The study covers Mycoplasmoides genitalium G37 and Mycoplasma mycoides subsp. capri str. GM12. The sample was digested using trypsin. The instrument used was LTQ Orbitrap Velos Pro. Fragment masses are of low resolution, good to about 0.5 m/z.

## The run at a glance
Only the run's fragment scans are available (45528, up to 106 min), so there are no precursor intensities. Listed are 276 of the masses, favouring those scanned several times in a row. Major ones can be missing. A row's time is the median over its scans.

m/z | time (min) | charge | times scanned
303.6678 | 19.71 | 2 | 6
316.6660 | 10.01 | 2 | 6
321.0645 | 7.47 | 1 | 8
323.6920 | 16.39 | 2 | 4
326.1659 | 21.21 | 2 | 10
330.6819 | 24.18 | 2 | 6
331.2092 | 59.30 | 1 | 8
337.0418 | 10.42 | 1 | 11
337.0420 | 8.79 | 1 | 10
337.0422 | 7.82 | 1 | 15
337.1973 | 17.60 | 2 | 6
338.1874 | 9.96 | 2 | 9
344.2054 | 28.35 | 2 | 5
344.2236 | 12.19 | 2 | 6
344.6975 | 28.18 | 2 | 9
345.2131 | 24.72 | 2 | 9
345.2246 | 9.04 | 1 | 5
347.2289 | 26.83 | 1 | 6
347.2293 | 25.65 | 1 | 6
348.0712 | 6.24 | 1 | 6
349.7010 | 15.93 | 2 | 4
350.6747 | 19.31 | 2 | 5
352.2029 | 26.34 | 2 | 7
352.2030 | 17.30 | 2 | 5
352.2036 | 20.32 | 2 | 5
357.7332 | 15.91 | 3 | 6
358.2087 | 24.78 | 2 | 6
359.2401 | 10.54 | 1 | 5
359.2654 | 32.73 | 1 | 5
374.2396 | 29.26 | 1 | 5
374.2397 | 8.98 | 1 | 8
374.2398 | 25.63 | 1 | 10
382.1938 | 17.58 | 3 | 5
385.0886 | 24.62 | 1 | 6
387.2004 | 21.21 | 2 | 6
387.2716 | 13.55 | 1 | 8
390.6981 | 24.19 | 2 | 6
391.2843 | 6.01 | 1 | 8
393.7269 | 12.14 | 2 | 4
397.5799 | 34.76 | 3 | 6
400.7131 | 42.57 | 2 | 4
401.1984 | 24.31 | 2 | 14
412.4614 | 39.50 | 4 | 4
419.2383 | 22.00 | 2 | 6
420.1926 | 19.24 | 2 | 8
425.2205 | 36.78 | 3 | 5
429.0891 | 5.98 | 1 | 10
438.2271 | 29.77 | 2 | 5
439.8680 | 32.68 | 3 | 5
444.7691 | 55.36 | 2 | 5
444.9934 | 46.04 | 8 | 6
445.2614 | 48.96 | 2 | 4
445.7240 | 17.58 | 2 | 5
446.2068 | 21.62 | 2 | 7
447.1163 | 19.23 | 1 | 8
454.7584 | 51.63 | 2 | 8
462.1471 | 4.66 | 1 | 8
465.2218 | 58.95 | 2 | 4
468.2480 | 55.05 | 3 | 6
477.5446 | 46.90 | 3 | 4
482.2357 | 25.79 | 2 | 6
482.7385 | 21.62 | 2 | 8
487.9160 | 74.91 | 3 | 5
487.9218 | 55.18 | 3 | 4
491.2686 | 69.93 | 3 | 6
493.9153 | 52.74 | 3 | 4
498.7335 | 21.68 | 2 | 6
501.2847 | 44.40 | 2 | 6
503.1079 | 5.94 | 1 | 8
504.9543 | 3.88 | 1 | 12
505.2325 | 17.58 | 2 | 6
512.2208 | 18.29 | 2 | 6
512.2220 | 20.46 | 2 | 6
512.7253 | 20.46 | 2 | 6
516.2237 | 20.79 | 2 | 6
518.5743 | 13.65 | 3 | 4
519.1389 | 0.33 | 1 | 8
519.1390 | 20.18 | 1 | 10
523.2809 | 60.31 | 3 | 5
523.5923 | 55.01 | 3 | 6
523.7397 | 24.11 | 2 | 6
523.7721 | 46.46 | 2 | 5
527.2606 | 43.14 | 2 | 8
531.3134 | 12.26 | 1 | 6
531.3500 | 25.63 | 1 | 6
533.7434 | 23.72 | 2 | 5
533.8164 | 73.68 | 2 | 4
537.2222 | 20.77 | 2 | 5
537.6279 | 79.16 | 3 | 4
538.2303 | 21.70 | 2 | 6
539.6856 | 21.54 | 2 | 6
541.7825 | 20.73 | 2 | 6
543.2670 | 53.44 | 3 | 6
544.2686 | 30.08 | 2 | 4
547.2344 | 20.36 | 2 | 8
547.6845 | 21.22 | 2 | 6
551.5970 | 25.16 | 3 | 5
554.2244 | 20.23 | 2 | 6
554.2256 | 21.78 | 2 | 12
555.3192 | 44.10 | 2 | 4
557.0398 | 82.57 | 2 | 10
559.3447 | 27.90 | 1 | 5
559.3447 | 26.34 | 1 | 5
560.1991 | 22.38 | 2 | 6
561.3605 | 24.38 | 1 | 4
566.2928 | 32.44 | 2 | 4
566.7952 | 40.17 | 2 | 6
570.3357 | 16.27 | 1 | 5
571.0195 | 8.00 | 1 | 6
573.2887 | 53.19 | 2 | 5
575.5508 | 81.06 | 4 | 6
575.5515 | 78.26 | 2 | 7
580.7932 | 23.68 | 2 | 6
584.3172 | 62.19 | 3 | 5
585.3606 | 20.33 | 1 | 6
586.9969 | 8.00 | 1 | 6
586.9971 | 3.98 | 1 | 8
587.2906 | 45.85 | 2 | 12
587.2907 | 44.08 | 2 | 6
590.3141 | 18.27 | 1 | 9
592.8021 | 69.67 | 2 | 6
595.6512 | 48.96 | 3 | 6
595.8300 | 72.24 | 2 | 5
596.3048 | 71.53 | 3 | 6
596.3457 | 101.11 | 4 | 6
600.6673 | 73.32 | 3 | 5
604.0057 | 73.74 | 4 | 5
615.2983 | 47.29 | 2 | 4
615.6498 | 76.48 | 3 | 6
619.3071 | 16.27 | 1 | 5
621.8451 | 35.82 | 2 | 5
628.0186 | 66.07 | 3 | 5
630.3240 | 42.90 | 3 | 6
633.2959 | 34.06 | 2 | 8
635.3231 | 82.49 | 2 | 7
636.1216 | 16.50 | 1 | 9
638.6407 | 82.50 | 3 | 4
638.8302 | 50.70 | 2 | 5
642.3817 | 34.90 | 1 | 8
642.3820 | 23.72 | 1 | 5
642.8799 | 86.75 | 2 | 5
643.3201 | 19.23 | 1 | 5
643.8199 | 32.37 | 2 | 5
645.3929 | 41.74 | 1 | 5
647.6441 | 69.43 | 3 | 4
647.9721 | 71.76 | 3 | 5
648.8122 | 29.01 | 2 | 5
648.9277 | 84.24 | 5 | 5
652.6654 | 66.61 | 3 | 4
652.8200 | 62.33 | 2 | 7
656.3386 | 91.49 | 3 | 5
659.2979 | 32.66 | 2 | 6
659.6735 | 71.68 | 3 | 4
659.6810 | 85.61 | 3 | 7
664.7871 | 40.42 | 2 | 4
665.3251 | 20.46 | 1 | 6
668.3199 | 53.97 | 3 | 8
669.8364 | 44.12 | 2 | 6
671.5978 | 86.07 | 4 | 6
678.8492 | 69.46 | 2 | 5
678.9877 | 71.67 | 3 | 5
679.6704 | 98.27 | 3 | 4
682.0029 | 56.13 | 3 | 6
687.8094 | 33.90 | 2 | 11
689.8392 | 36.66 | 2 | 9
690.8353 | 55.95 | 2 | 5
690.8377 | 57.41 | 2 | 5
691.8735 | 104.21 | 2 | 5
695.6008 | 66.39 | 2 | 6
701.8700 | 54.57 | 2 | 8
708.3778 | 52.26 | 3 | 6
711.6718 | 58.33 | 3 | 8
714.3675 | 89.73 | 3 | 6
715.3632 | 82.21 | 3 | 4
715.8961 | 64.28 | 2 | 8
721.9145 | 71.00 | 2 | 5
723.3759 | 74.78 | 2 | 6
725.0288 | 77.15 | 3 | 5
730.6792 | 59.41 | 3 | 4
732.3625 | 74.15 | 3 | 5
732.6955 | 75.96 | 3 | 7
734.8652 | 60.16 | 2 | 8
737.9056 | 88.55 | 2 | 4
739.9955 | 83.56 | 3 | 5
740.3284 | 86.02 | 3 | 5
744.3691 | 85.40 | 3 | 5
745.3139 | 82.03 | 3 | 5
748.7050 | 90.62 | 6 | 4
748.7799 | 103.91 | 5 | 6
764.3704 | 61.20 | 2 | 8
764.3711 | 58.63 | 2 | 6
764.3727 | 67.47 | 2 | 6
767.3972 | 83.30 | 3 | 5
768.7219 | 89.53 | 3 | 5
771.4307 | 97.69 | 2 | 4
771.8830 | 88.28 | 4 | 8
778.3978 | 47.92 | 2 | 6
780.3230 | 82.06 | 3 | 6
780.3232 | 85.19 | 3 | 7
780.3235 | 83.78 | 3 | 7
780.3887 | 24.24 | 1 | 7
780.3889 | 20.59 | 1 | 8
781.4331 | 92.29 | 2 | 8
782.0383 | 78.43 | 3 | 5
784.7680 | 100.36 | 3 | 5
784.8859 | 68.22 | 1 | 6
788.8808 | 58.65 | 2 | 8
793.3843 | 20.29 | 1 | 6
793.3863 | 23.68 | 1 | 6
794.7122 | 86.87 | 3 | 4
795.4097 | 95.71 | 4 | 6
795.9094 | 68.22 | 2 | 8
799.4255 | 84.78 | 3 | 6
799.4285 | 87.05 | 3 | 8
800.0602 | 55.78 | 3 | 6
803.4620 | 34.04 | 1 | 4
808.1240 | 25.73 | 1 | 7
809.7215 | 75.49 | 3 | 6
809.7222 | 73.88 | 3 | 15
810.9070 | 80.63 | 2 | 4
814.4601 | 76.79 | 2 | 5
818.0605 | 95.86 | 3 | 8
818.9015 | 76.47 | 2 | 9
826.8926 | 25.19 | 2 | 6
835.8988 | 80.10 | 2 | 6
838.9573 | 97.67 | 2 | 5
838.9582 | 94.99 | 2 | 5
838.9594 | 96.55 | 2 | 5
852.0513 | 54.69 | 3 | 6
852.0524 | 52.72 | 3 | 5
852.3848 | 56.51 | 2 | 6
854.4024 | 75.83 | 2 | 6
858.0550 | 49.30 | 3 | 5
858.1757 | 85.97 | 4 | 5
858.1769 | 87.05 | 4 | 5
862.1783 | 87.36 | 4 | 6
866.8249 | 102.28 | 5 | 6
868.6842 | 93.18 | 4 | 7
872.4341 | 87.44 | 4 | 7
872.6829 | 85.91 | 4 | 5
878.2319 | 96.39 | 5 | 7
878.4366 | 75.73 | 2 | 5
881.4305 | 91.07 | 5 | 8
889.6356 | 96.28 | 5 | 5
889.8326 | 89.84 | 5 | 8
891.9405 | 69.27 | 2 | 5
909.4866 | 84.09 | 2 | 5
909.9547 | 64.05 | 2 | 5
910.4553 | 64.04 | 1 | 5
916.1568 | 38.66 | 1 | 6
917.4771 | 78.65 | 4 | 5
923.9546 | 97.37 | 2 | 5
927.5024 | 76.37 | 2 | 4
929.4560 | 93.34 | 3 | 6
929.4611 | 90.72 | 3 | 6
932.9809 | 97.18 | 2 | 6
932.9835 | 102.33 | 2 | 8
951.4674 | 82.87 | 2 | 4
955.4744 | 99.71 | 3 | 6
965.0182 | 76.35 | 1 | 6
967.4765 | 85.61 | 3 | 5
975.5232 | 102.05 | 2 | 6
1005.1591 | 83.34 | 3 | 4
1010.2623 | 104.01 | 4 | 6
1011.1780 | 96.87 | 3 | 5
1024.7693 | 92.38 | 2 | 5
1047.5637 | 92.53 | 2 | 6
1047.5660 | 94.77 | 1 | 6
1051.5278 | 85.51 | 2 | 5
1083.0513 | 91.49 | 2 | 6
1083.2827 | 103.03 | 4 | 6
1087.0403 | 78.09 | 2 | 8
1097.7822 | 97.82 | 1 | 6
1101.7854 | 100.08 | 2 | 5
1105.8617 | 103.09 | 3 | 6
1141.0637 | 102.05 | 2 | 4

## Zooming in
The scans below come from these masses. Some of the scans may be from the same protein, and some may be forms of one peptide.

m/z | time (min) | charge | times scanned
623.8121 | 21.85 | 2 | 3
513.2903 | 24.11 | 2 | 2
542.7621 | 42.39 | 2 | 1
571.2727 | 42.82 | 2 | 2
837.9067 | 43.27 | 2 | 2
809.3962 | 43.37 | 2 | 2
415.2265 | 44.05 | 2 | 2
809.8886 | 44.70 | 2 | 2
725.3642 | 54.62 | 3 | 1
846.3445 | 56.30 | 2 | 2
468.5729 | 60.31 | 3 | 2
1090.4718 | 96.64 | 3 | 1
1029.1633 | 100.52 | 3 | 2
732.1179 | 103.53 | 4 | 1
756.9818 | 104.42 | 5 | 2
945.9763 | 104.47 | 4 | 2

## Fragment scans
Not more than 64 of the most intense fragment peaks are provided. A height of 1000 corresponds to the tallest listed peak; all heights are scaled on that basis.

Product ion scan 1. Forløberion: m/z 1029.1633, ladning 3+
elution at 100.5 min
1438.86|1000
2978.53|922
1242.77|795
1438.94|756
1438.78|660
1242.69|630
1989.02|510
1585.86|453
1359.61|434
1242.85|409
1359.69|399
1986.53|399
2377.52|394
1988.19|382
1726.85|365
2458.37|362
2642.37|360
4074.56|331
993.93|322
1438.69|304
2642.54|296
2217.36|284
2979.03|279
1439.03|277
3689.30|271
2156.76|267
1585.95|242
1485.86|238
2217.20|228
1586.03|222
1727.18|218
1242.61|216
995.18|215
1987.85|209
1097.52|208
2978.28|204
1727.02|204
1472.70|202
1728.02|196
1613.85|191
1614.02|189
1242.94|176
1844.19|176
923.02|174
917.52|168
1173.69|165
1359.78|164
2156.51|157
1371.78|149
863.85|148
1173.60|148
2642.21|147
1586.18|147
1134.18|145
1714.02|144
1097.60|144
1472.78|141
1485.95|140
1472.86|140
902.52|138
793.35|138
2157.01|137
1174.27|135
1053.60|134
Fragment matches: 1242.77 -> y11; 1989.02 -> y17; 1359.69 -> b11; 1726.85 -> y15; 2217.36 -> y19; 1485.86 -> y13; 995.18 -> y17 2+; 1097.52 -> b9; 1472.70 -> b12; 1613.85 -> y14; 917.52 -> y8; 1173.69 -> y20 2+; 1371.78 -> y12; 863.85 -> y22 3+ or y15 2+
Candidates:
1. [Gln->pyro-Glu]-QKEEELELDFDIKNEPDIDEIDANLK [90%]

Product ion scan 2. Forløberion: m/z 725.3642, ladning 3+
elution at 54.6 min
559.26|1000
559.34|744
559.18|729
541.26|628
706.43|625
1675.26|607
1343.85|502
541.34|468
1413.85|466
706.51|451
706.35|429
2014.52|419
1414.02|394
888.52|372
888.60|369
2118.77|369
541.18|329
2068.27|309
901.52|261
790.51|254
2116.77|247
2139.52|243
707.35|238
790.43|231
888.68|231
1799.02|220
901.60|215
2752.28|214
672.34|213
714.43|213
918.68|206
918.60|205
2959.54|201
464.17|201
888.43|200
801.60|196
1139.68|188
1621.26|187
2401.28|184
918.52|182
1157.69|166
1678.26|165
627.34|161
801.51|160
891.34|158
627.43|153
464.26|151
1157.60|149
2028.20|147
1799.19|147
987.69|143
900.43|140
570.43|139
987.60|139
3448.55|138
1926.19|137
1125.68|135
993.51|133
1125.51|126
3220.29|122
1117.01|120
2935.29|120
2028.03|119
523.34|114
Fragment matches: 559.26 -> y15 3+; 901.52 -> y7-NH3; 790.51 -> y6; 1799.02 -> b16; 918.68 -> y7; 1139.68 -> b11-H2O; 1157.69 -> b11; 627.34 -> y5; 2028.20 -> b18; 900.43 -> b16 2+ or y7-H2O; 570.43 -> y4
Candidates:
1. EITREELSAAGVQYGH[Carbamidomethyl]QTK [35%]

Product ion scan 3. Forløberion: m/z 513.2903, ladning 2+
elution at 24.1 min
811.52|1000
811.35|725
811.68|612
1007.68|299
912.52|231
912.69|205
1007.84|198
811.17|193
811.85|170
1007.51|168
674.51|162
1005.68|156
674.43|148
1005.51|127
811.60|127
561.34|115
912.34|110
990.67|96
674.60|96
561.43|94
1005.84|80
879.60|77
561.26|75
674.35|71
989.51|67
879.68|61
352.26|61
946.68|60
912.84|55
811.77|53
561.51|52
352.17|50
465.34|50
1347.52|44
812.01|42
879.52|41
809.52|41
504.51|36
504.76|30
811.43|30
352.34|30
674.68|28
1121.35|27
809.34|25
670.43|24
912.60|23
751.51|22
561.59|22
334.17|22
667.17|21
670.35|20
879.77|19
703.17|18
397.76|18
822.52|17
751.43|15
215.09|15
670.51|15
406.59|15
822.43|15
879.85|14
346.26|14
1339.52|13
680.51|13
Fragment matches: 811.52 -> y7; 912.52 -> y8; 674.51 -> y6; 561.34 -> y5; 879.60 -> b8; 352.26 -> b3; 465.34 -> b4; 504.51 -> precursor-H2O 2+; 751.51 -> b7; 334.17 -> b3-H2O; 346.26 -> y3; 680.51 -> b6
Candidates:
1. ITHLNTAQK [90%]

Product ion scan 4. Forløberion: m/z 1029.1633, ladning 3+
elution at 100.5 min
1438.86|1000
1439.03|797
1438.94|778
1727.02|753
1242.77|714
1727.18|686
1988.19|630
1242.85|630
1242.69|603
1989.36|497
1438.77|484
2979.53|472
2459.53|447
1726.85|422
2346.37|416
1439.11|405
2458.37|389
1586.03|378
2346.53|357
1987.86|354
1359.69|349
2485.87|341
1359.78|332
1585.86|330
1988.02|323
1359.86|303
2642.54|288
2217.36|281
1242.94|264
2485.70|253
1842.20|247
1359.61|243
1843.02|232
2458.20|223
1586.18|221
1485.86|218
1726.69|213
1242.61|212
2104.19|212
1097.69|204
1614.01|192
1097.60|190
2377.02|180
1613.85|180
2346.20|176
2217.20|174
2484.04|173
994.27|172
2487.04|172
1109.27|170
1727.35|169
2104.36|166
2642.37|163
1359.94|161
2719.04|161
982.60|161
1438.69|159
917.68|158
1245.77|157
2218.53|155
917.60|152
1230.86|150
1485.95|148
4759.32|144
The same precursor as scan 1 and at about the same time. The peaks in common include that scan's b9, b11, y8, y11, y13, y14, y15 and y19.
Fragment matches: 1727.02 -> y15; 1242.77 -> y11; 2346.37 -> y20; 1359.78 -> b11; 2217.36 -> y19; 1842.20 -> y16; 1843.02 -> y16 iso1; 1485.86 -> y13; 2104.19 -> y18; 1097.69 -> b9; 1614.01 -> y14; 1109.27 -> y19 2+; 982.60 -> b8; 917.68 -> y8; 2218.53 -> y19 iso1
Candidates:
1. [Gln->pyro-Glu]-QKEEELELDFDIKNEPDIDEIDANLK [90%]

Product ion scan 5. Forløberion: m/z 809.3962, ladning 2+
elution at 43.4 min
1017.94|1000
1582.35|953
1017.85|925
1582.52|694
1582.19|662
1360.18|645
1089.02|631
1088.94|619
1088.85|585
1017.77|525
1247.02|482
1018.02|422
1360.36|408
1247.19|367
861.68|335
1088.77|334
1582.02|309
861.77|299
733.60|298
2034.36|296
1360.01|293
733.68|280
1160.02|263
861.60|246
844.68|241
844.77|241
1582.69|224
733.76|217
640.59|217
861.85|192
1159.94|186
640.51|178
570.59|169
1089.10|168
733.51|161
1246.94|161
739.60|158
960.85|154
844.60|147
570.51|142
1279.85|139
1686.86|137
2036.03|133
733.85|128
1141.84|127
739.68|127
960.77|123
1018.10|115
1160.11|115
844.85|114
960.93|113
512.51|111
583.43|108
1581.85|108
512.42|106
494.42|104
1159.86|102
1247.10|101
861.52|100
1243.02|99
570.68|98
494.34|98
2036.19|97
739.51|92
Fragment matches: 1017.94 -> y9; 1360.18 -> y13; 1089.02 -> y10; 1247.02 -> y12; 861.68 -> y7; 733.60 -> y6; 1160.02 -> y11; 844.68 -> y7-NH3; 640.59 -> b7-H2O; 570.59 -> y5; 739.60 -> b8-H2O; 960.85 -> y8; 1141.84 -> y11-H2O; 512.51 -> b5-H2O; 583.43 -> b6-H2O; 1243.02 -> b12
Candidates:
1. EELSAAGVQYGHQTK [90%]

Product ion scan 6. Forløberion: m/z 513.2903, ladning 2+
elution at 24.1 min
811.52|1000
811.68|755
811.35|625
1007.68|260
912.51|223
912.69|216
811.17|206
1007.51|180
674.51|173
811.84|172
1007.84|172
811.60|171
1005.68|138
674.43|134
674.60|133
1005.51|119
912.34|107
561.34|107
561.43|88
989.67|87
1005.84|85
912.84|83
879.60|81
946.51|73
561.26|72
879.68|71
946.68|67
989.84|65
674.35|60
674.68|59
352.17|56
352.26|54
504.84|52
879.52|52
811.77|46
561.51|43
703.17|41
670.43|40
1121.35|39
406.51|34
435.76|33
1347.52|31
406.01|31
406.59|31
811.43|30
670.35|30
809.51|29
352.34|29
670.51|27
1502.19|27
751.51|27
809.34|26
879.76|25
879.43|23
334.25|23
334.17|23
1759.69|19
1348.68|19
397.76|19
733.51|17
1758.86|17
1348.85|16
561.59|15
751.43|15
The same precursor as scan 3 and at about the same time. Shared peaks include that scan's b3, b7, b8, y5, y6, y7 and y8.
Fragment matches: 811.52 -> y7; 912.51 -> y8; 674.51 -> y6; 561.34 -> y5; 879.60 -> b8; 352.17 -> b3; 406.51 -> y7 2+; 751.51 -> b7; 334.25 -> b3-H2O; 733.51 -> b7-H2O
Candidates:
1. ITHLNTAQK [90%]

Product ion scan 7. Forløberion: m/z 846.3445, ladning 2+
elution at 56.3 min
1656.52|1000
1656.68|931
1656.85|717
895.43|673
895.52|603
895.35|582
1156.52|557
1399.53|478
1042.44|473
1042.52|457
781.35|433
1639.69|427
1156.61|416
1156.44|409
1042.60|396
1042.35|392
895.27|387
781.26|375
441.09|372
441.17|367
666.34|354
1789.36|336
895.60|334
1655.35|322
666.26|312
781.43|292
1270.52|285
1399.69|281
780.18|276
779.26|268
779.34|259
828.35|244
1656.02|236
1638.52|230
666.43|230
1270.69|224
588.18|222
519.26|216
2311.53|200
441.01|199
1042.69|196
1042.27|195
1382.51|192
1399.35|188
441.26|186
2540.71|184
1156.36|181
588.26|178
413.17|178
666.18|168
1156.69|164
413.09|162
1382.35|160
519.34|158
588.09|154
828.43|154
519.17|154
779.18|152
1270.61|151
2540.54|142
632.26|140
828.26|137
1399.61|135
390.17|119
Fragment matches: 895.43 -> y7; 1156.52 -> y9; 1399.53 -> y11; 1042.44 -> y8; 781.35 -> y6; 666.34 -> y5; 1270.52 -> y10; 780.18 -> b6-NH3; 779.26 -> b6-H2O; 1382.51 -> y11-NH3; 519.34 -> y4; 632.26 -> b5-H2O; 390.17 -> y3
Candidates:
1. EYENNFNDFENEK [99%]

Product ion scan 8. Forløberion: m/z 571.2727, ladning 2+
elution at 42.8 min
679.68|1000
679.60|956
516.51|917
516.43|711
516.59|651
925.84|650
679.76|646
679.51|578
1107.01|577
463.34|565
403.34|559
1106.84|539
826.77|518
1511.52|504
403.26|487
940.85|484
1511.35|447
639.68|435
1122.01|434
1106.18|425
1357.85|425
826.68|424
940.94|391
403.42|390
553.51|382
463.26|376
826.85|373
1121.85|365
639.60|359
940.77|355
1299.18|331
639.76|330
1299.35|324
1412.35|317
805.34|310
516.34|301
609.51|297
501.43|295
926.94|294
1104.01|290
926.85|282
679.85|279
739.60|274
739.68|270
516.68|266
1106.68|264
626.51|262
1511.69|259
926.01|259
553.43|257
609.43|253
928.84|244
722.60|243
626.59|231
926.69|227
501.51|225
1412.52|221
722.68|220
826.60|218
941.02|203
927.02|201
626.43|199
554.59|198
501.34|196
Fragment matches: 679.68 -> y5; 516.51 -> y4; 463.34 -> b4; 403.34 -> y3; 826.77 -> y6; 940.85 -> y7; 609.51 -> b5-NH3; 739.60 -> b6; 626.51 -> b5; 722.60 -> b6-NH3
Candidates:
1. [Carbamidomethyl]-SGNFYINNR [30%]

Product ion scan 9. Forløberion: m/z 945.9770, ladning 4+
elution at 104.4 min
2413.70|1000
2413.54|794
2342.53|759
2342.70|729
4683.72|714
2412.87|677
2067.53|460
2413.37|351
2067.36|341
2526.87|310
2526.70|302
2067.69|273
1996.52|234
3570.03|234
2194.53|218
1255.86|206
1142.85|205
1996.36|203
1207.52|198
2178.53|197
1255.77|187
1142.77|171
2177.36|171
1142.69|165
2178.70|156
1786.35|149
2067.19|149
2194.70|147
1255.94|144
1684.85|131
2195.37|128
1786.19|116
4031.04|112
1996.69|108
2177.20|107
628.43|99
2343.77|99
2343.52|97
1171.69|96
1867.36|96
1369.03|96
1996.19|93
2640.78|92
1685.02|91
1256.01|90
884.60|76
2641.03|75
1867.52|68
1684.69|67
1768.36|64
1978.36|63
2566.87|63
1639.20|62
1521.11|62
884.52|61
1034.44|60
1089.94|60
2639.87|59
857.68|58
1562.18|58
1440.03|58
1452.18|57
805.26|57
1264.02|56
Fragment matches: 2413.54 -> y20; 2342.53 -> y19; 2067.36 -> y17; 2526.70 -> y21; 1255.86 -> b11; 1142.85 -> b10; 1996.36 -> y16; 1207.52 -> y20 2+; 2178.53 -> y18-H2O iso1; 2177.36 -> y18-H2O; 1786.35 -> b16; 628.43 -> b11 2+; 1171.69 -> y19 2+; 1867.36 -> y15; 1369.03 -> b12; 1978.36 -> y16-H2O; 1639.20 -> y13; 1034.44 -> y17 2+; 857.68 -> b7; 1440.03 -> b13; 805.26 -> y20 3+; 1264.02 -> y21 2+
Candidates:
1. KEENQIDVDALIAFQAEVEHEQELKDQEELLK [90%]

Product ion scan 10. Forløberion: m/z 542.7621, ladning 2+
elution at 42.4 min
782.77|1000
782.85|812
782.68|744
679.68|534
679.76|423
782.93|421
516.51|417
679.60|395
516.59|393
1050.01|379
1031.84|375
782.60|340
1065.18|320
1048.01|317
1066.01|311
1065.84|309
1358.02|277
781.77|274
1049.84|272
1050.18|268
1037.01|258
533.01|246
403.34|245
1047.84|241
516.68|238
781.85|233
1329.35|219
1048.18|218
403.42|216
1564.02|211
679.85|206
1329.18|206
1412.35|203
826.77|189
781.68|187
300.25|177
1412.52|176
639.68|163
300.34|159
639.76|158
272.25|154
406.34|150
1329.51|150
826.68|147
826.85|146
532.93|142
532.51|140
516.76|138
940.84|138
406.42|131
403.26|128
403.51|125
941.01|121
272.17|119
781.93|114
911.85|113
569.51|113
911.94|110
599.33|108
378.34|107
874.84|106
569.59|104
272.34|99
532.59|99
Fragment matches: 679.68 -> y5; 516.51 -> y4; 403.34 -> y3; 826.77 -> y6; 406.34 -> b4; 940.84 -> y7; 569.51 -> b5; 272.34 -> y2-NH3
Candidates:
1. SGNFYINNR [90%]

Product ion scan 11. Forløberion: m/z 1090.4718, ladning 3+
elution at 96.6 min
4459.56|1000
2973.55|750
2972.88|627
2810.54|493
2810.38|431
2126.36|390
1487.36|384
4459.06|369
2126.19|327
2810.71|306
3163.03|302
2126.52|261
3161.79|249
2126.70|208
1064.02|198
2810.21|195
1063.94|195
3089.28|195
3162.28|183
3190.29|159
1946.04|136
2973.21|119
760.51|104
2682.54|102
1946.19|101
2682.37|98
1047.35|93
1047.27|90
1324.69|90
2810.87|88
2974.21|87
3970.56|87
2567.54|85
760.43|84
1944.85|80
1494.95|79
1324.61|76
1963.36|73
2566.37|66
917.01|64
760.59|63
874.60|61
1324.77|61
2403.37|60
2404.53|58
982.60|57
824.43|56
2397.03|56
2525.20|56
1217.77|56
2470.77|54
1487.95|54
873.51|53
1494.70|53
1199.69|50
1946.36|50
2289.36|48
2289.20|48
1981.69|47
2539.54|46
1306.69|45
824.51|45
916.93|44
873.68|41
Fragment matches: 2973.55 -> b25; 2810.54 -> b24; 1487.36 -> b25 2+; 1946.04 -> b17; 2682.54 -> b23; 1324.69 -> y10; 917.01 -> b16 2+; 824.43 -> y13-H2O 2+; 2397.03 -> y19; 2525.20 -> y20; 1217.77 -> a11; 873.51 -> b8; 2289.36 -> b20; 1306.69 -> y10-H2O
Candidates:
1. AFNDAILKQEDDEDLDIDLDDYDKYYD [90%]

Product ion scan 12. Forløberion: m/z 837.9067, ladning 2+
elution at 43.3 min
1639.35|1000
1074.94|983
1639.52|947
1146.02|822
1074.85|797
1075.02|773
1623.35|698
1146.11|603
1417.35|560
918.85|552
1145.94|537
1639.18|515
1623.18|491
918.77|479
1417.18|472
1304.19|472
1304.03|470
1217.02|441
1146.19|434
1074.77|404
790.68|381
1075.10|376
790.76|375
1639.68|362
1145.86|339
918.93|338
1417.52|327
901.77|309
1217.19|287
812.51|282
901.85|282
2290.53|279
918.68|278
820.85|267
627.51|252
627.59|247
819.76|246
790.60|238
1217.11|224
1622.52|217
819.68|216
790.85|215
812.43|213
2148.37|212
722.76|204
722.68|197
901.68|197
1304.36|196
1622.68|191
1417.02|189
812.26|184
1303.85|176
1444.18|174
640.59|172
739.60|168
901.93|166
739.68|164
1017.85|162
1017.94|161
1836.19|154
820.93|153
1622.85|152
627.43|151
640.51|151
Fragment matches: 1074.94 -> y9; 1146.02 -> y10; 918.85 -> y7; 1417.18 -> y13; 1304.03 -> y12; 1217.02 -> y11; 790.68 -> y6; 901.85 -> y7-NH3; 627.51 -> y5; 640.59 -> b7-H2O; 739.60 -> b8-H2O; 1017.85 -> y8
Candidates:
1. EELSAAGVQYGH[Carbamidomethyl]QTK [35%]

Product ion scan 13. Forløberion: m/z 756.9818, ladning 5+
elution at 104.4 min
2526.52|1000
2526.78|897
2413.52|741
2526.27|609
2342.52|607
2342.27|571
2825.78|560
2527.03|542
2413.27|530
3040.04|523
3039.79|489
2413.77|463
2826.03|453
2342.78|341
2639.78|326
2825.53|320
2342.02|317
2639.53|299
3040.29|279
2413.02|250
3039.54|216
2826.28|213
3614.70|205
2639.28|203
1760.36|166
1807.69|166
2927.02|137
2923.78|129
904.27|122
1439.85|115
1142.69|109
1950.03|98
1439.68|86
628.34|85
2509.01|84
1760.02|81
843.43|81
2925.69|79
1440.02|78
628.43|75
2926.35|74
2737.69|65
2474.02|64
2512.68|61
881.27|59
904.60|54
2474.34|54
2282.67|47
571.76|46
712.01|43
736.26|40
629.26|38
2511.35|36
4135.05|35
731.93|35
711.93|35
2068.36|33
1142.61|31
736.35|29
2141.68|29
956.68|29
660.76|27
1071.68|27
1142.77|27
Same neutral mass as scan 9, in a different charge state and at about the same time. The peaks in common include scan 9's b10, b11 2+, b13, y19, y20 and y21.
Fragment matches: 2526.52 -> y21; 2413.52 -> y20; 2342.52 -> y19; 2825.78 -> y24; 3039.79 -> y26; 2639.78 -> y22; 904.27 -> y23 3+; 1439.85 -> b13; 1142.69 -> b10; 628.34 -> b11 2+; 571.76 -> b10 2+; 956.68 -> b8; 1071.68 -> b9
Candidates:
1. KEENQIDVDALIAFQAEVEHEQELKDQEELLK [90%]

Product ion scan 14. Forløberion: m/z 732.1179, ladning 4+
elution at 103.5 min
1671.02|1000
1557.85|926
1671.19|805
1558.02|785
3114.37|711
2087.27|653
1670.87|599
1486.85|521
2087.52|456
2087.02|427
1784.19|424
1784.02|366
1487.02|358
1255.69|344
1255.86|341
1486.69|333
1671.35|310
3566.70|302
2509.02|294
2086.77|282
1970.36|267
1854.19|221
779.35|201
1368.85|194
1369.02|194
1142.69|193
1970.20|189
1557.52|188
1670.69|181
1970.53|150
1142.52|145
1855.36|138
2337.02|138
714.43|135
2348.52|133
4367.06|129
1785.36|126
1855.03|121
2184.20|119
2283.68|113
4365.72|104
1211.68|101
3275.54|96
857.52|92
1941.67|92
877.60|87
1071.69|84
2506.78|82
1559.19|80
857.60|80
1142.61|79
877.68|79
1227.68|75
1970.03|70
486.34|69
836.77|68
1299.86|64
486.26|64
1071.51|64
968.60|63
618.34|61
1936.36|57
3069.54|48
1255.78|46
Against scan 13, the neutral mass is about 855.43 Da lighter. The peaks in common include that scan's b9 and b10. Moved by the same mass: that scan's y19 to 1486.85 (y12 here), y20 to 1557.85 (y13 here), y21 to 1671.02 (y14 here), y22 to 1784.19 (y15 here), y24 to 1970.36 (y17 here).
Fragment matches: 1671.02 -> y14; 1557.85 -> y13; 1486.85 -> y12; 1784.19 -> y15; 1255.69 -> b11; 1970.36 -> y17; 779.35 -> y13 2+; 1368.85 -> b12; 1142.69 -> b10; 714.43 -> a6; 1785.36 -> y15 iso1; 2184.20 -> y19; 1211.68 -> y10; 857.52 -> b7; 1071.69 -> b9; 1227.68 -> a11
Candidates:
1. KEENQIDVDALIAFQAEVEHEQELK [90%]

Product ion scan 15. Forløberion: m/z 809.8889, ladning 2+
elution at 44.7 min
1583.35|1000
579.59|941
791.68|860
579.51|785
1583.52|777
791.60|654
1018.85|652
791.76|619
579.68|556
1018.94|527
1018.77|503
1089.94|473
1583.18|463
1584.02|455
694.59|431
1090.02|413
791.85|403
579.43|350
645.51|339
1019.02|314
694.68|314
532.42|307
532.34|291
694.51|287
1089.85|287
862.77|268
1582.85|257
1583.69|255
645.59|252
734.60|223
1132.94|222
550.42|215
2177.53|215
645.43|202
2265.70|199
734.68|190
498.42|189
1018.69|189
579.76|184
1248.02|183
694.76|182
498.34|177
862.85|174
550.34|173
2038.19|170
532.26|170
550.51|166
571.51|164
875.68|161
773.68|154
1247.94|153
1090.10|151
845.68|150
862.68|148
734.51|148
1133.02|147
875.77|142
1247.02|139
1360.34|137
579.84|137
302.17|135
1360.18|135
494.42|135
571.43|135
Fragment matches: 1018.85 -> y9; 1089.94 -> y10; 862.77 -> y7; 734.60 -> y6; 1248.02 -> y12; 571.51 -> y5; 845.68 -> y7-NH3
Candidates:
1. EELSAAGVQYGHQ[Deamidated]TK [50%]

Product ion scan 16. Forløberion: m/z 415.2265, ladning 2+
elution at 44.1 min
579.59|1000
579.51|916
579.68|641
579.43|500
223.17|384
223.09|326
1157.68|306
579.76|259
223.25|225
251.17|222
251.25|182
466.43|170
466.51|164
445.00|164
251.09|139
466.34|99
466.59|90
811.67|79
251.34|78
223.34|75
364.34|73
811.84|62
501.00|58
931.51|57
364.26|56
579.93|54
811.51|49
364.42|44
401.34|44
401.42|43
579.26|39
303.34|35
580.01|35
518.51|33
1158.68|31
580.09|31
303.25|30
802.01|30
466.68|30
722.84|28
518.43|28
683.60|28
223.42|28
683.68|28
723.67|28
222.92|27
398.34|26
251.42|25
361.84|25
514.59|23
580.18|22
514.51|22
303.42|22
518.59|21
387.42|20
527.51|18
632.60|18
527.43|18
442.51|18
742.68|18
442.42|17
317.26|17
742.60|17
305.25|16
Fragment matches: 579.59 -> y5; 223.17 -> a2; 251.17 -> b2; 466.43 -> y4; 364.34 -> b3; 303.34 -> y3; 683.60 -> b6; 527.43 -> b4
Candidates:
1. SYIYGVK [90%]

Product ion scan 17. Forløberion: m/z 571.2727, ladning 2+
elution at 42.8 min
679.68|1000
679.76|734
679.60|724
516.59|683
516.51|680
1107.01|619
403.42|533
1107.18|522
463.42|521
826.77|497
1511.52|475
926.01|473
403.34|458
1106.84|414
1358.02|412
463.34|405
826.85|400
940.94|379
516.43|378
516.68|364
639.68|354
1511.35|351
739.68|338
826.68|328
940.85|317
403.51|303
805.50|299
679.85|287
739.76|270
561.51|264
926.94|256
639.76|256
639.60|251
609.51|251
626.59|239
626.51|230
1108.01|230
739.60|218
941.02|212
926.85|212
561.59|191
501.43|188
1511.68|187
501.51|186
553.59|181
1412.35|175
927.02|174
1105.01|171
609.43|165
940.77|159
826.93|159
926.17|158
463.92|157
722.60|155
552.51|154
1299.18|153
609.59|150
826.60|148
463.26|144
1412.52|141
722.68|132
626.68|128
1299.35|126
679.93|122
Fragment matches: 679.68 -> y5; 516.59 -> y4; 403.42 -> y3; 463.42 -> b4; 826.77 -> y6; 940.94 -> y7; 739.68 -> b6; 609.51 -> b5-NH3; 626.59 -> b5; 722.60 -> b6-NH3
Candidates:
1. [Carbamidomethyl]-SGNFYINNR [30%]

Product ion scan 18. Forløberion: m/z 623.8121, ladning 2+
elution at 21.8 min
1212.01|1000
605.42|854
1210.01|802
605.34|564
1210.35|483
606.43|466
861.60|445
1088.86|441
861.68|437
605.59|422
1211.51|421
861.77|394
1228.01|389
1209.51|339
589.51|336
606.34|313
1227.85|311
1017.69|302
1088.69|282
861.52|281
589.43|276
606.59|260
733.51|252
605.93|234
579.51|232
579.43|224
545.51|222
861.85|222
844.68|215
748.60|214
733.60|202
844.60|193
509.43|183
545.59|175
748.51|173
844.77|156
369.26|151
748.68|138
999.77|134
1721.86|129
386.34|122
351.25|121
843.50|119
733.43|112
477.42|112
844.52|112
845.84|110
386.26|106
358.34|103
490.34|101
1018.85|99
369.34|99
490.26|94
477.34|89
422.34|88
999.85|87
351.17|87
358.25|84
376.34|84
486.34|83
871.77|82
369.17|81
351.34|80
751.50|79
Compared with scan 5, the neutral mass is about 371.17 Da lighter. The peaks in common include scan 5's y6, y7, y9 and y10.
Fragment matches: 861.60 -> y7; 1088.86 -> y10; 1017.69 -> y9; 733.51 -> y6; 844.60 -> y7-NH3; 509.43 -> y9 2+; 386.34 -> b5; 843.50 -> y7-H2O or a9; 358.34 -> a5 or y3-H2O; 1018.85 -> y9 iso1; 369.34 -> b5-NH3; 422.34 -> y7-H2O 2+; 376.34 -> y3
Candidates:
1. SAAGVQYGHQTK [70%]

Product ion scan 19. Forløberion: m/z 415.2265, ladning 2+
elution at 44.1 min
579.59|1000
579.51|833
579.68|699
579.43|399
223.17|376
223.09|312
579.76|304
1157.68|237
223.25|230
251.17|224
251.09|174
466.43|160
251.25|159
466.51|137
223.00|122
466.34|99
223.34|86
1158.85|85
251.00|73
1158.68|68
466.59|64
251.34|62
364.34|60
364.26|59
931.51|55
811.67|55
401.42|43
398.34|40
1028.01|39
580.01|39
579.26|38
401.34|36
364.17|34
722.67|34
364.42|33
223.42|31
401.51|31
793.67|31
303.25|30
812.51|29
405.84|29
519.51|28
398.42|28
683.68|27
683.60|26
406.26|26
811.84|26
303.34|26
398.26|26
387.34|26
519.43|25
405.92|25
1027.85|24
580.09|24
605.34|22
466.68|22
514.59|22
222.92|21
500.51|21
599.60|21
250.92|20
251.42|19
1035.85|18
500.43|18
The same precursor as scan 16 and at about the same time. The peaks in common include that scan's b2, b3, b6, y3, y4 and y5.
Fragment matches: 579.59 -> y5; 223.17 -> a2; 251.17 -> b2; 466.43 -> y4; 364.34 -> b3; 303.25 -> y3; 683.68 -> b6
Candidates:
1. SYIYGVK [85%]

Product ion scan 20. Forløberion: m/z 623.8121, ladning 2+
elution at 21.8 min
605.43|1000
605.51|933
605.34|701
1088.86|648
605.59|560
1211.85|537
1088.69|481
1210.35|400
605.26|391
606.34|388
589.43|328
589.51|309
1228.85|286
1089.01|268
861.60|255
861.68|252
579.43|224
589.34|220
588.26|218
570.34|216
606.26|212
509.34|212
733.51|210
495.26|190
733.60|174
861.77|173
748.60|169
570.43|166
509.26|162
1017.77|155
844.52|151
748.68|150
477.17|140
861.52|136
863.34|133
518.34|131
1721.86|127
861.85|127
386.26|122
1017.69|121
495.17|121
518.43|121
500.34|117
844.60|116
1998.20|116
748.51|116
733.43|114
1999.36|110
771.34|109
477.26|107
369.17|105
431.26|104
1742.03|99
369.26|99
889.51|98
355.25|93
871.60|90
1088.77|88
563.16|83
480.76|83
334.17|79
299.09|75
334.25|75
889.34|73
Against scan 5, the neutral mass is about 371.17 Da lighter. Recurring here: scan 5's y5, y6, y7, y9 and y10. Moved by the same mass: that scan's b12 to 871.60 (b9 here).
Fragment matches: 1088.86 -> y10; 861.60 -> y7; 570.34 -> y5; 509.34 -> y9 2+; 733.51 -> y6; 1017.77 -> y9; 844.52 -> y7-NH3; 386.26 -> b5; 500.34 -> b10 2+ or y9-H2O 2+; 431.26 -> y7 2+; 871.60 -> b9
Candidates:
1. SAAGVQYGHQTK [90%]

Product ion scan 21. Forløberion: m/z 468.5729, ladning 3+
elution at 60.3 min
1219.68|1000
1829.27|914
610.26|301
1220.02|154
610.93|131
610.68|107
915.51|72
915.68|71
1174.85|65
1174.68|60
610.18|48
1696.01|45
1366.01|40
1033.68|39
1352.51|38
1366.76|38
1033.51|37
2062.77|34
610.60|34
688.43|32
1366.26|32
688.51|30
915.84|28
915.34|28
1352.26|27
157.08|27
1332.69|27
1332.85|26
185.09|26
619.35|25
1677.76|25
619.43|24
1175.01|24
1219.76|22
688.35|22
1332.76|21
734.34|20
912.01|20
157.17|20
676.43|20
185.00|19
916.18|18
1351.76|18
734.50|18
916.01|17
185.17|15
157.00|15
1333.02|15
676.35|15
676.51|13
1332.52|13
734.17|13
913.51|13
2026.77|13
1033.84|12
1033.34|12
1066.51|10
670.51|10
Fragment matches: 1219.68 -> y9; 610.26 -> y9 2+; 1033.68 -> y8; 1332.69 -> y10; 185.09 -> b2; 157.17 -> a2
Candidates:
1. ALWEIEEEEKK [75%]

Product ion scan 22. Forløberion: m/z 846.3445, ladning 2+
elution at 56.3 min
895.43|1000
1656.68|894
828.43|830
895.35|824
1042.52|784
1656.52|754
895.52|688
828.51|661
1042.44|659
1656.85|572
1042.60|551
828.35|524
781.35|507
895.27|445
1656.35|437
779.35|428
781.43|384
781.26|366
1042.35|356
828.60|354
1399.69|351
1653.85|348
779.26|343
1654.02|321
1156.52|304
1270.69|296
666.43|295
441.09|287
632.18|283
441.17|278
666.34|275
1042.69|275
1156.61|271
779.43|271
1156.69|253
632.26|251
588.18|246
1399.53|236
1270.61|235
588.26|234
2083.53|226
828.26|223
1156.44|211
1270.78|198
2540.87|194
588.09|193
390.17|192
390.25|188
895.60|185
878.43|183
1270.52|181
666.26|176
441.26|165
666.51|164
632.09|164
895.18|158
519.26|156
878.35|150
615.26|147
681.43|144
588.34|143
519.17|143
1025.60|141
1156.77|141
Same precursor as scan 7 and at about the same time. Recurring here: scan 7's y3, y5, y6, y7, y8, y9, y10 and y11.
Fragment matches: 895.43 -> y7; 1042.52 -> y8; 781.35 -> y6; 779.35 -> b6-H2O; 1399.69 -> y11; 1156.52 -> y9; 1270.69 -> y10; 666.43 -> y5; 632.18 -> b5-H2O; 390.17 -> y3; 878.43 -> y7-NH3; 519.17 -> y4 or b4-NH3
Candidates:
1. EYENNFNDFENEK [99%]

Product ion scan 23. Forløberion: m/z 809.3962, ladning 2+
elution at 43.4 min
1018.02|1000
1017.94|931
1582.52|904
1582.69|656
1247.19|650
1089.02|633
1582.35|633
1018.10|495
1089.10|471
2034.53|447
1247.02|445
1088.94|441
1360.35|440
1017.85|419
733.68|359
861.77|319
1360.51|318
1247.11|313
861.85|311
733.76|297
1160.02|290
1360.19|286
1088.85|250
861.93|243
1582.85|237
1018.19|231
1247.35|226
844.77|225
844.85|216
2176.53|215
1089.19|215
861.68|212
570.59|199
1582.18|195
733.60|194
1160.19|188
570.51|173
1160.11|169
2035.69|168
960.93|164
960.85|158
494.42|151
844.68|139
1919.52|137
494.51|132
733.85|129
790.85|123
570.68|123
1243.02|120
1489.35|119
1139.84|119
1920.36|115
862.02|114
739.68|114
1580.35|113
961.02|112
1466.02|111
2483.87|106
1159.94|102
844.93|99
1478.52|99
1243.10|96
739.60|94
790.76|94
Same precursor as scan 5 and at about the same time. The peaks in common include that scan's y6, y7, y8, y9, y10, y11, y12 and y13.
Fragment matches: 1017.94 -> y9; 1089.02 -> y10; 1247.02 -> y12; 733.68 -> y6; 861.77 -> y7; 1160.02 -> y11; 1360.19 -> y13; 844.77 -> y7-NH3; 570.59 -> y5; 960.93 -> y8; 1243.02 -> b12; 739.68 -> b8-H2O
Candidates:
1. EELSAAGVQYGHQTK [90%]

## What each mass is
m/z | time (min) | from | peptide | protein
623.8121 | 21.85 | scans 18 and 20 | SAAGVQYGHQTK | rpsB
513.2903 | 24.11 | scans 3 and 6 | ITHLNTAQK | rpsB
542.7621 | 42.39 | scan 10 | SGNFYINNR | rpsB
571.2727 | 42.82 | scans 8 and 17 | [Carbamidomethyl]-SGNFYINNR (only a guess) | rpsB, if the peptide is right
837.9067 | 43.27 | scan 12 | EELSAAGVQYGH[Carbamidomethyl]QTK (only a guess) | rpsB, if the peptide is right
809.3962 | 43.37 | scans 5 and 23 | EELSAAGVQYGHQTK | rpsB
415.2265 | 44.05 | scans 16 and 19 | SYIYGVK | rpsB
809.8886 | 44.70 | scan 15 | EELSAAGVQYGHQ[Deamidated]TK (uncertain) | rpsB, if the peptide is right
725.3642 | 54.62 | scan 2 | EITREELSAAGVQYGH[Carbamidomethyl]QTK (only a guess) | rpsB, if the peptide is right
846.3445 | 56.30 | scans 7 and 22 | EYENNFNDFENEK | nusA
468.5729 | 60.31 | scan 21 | ALWEIEEEEKK (uncertain) | rpsB, if the peptide is right
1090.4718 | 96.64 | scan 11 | AFNDAILKQEDDEDLDIDLDDYDKYYD | nusA
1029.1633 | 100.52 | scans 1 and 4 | [Gln->pyro-Glu]-QKEEELELDFDIKNEPDIDEIDANLK | nusA
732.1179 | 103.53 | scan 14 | KEENQIDVDALIAFQAEVEHEQELK | nusA
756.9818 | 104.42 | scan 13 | KEENQIDVDALIAFQAEVEHEQELKDQEELLK | nusA
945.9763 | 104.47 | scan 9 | KEENQIDVDALIAFQAEVEHEQELKDQEELLK | nusA

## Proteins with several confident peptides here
- Scans 1, 4, 7, 9, 11, 13, 14 and 22: 5 peptides of Transcription termination/antitermination protein NusA (nusA, A0AAE2EJ23, Mycoplasma mycoides). These scans cover residues 398-429, 436-448 and 532-584 of its 584 residues.
- Scans 3, 5, 6, 10, 16, 19, 20 and 23: 5 peptides of Small ribosomal subunit protein uS2 (rpsB, A0AAE2JTD0, Mycoplasma mycoides). These scans cover residues 8-22, 30-36, 48-56 and 88-96 of its 292 residues. Scans 2, 8, 12, 15, 17, 18 and 21 may belong here too.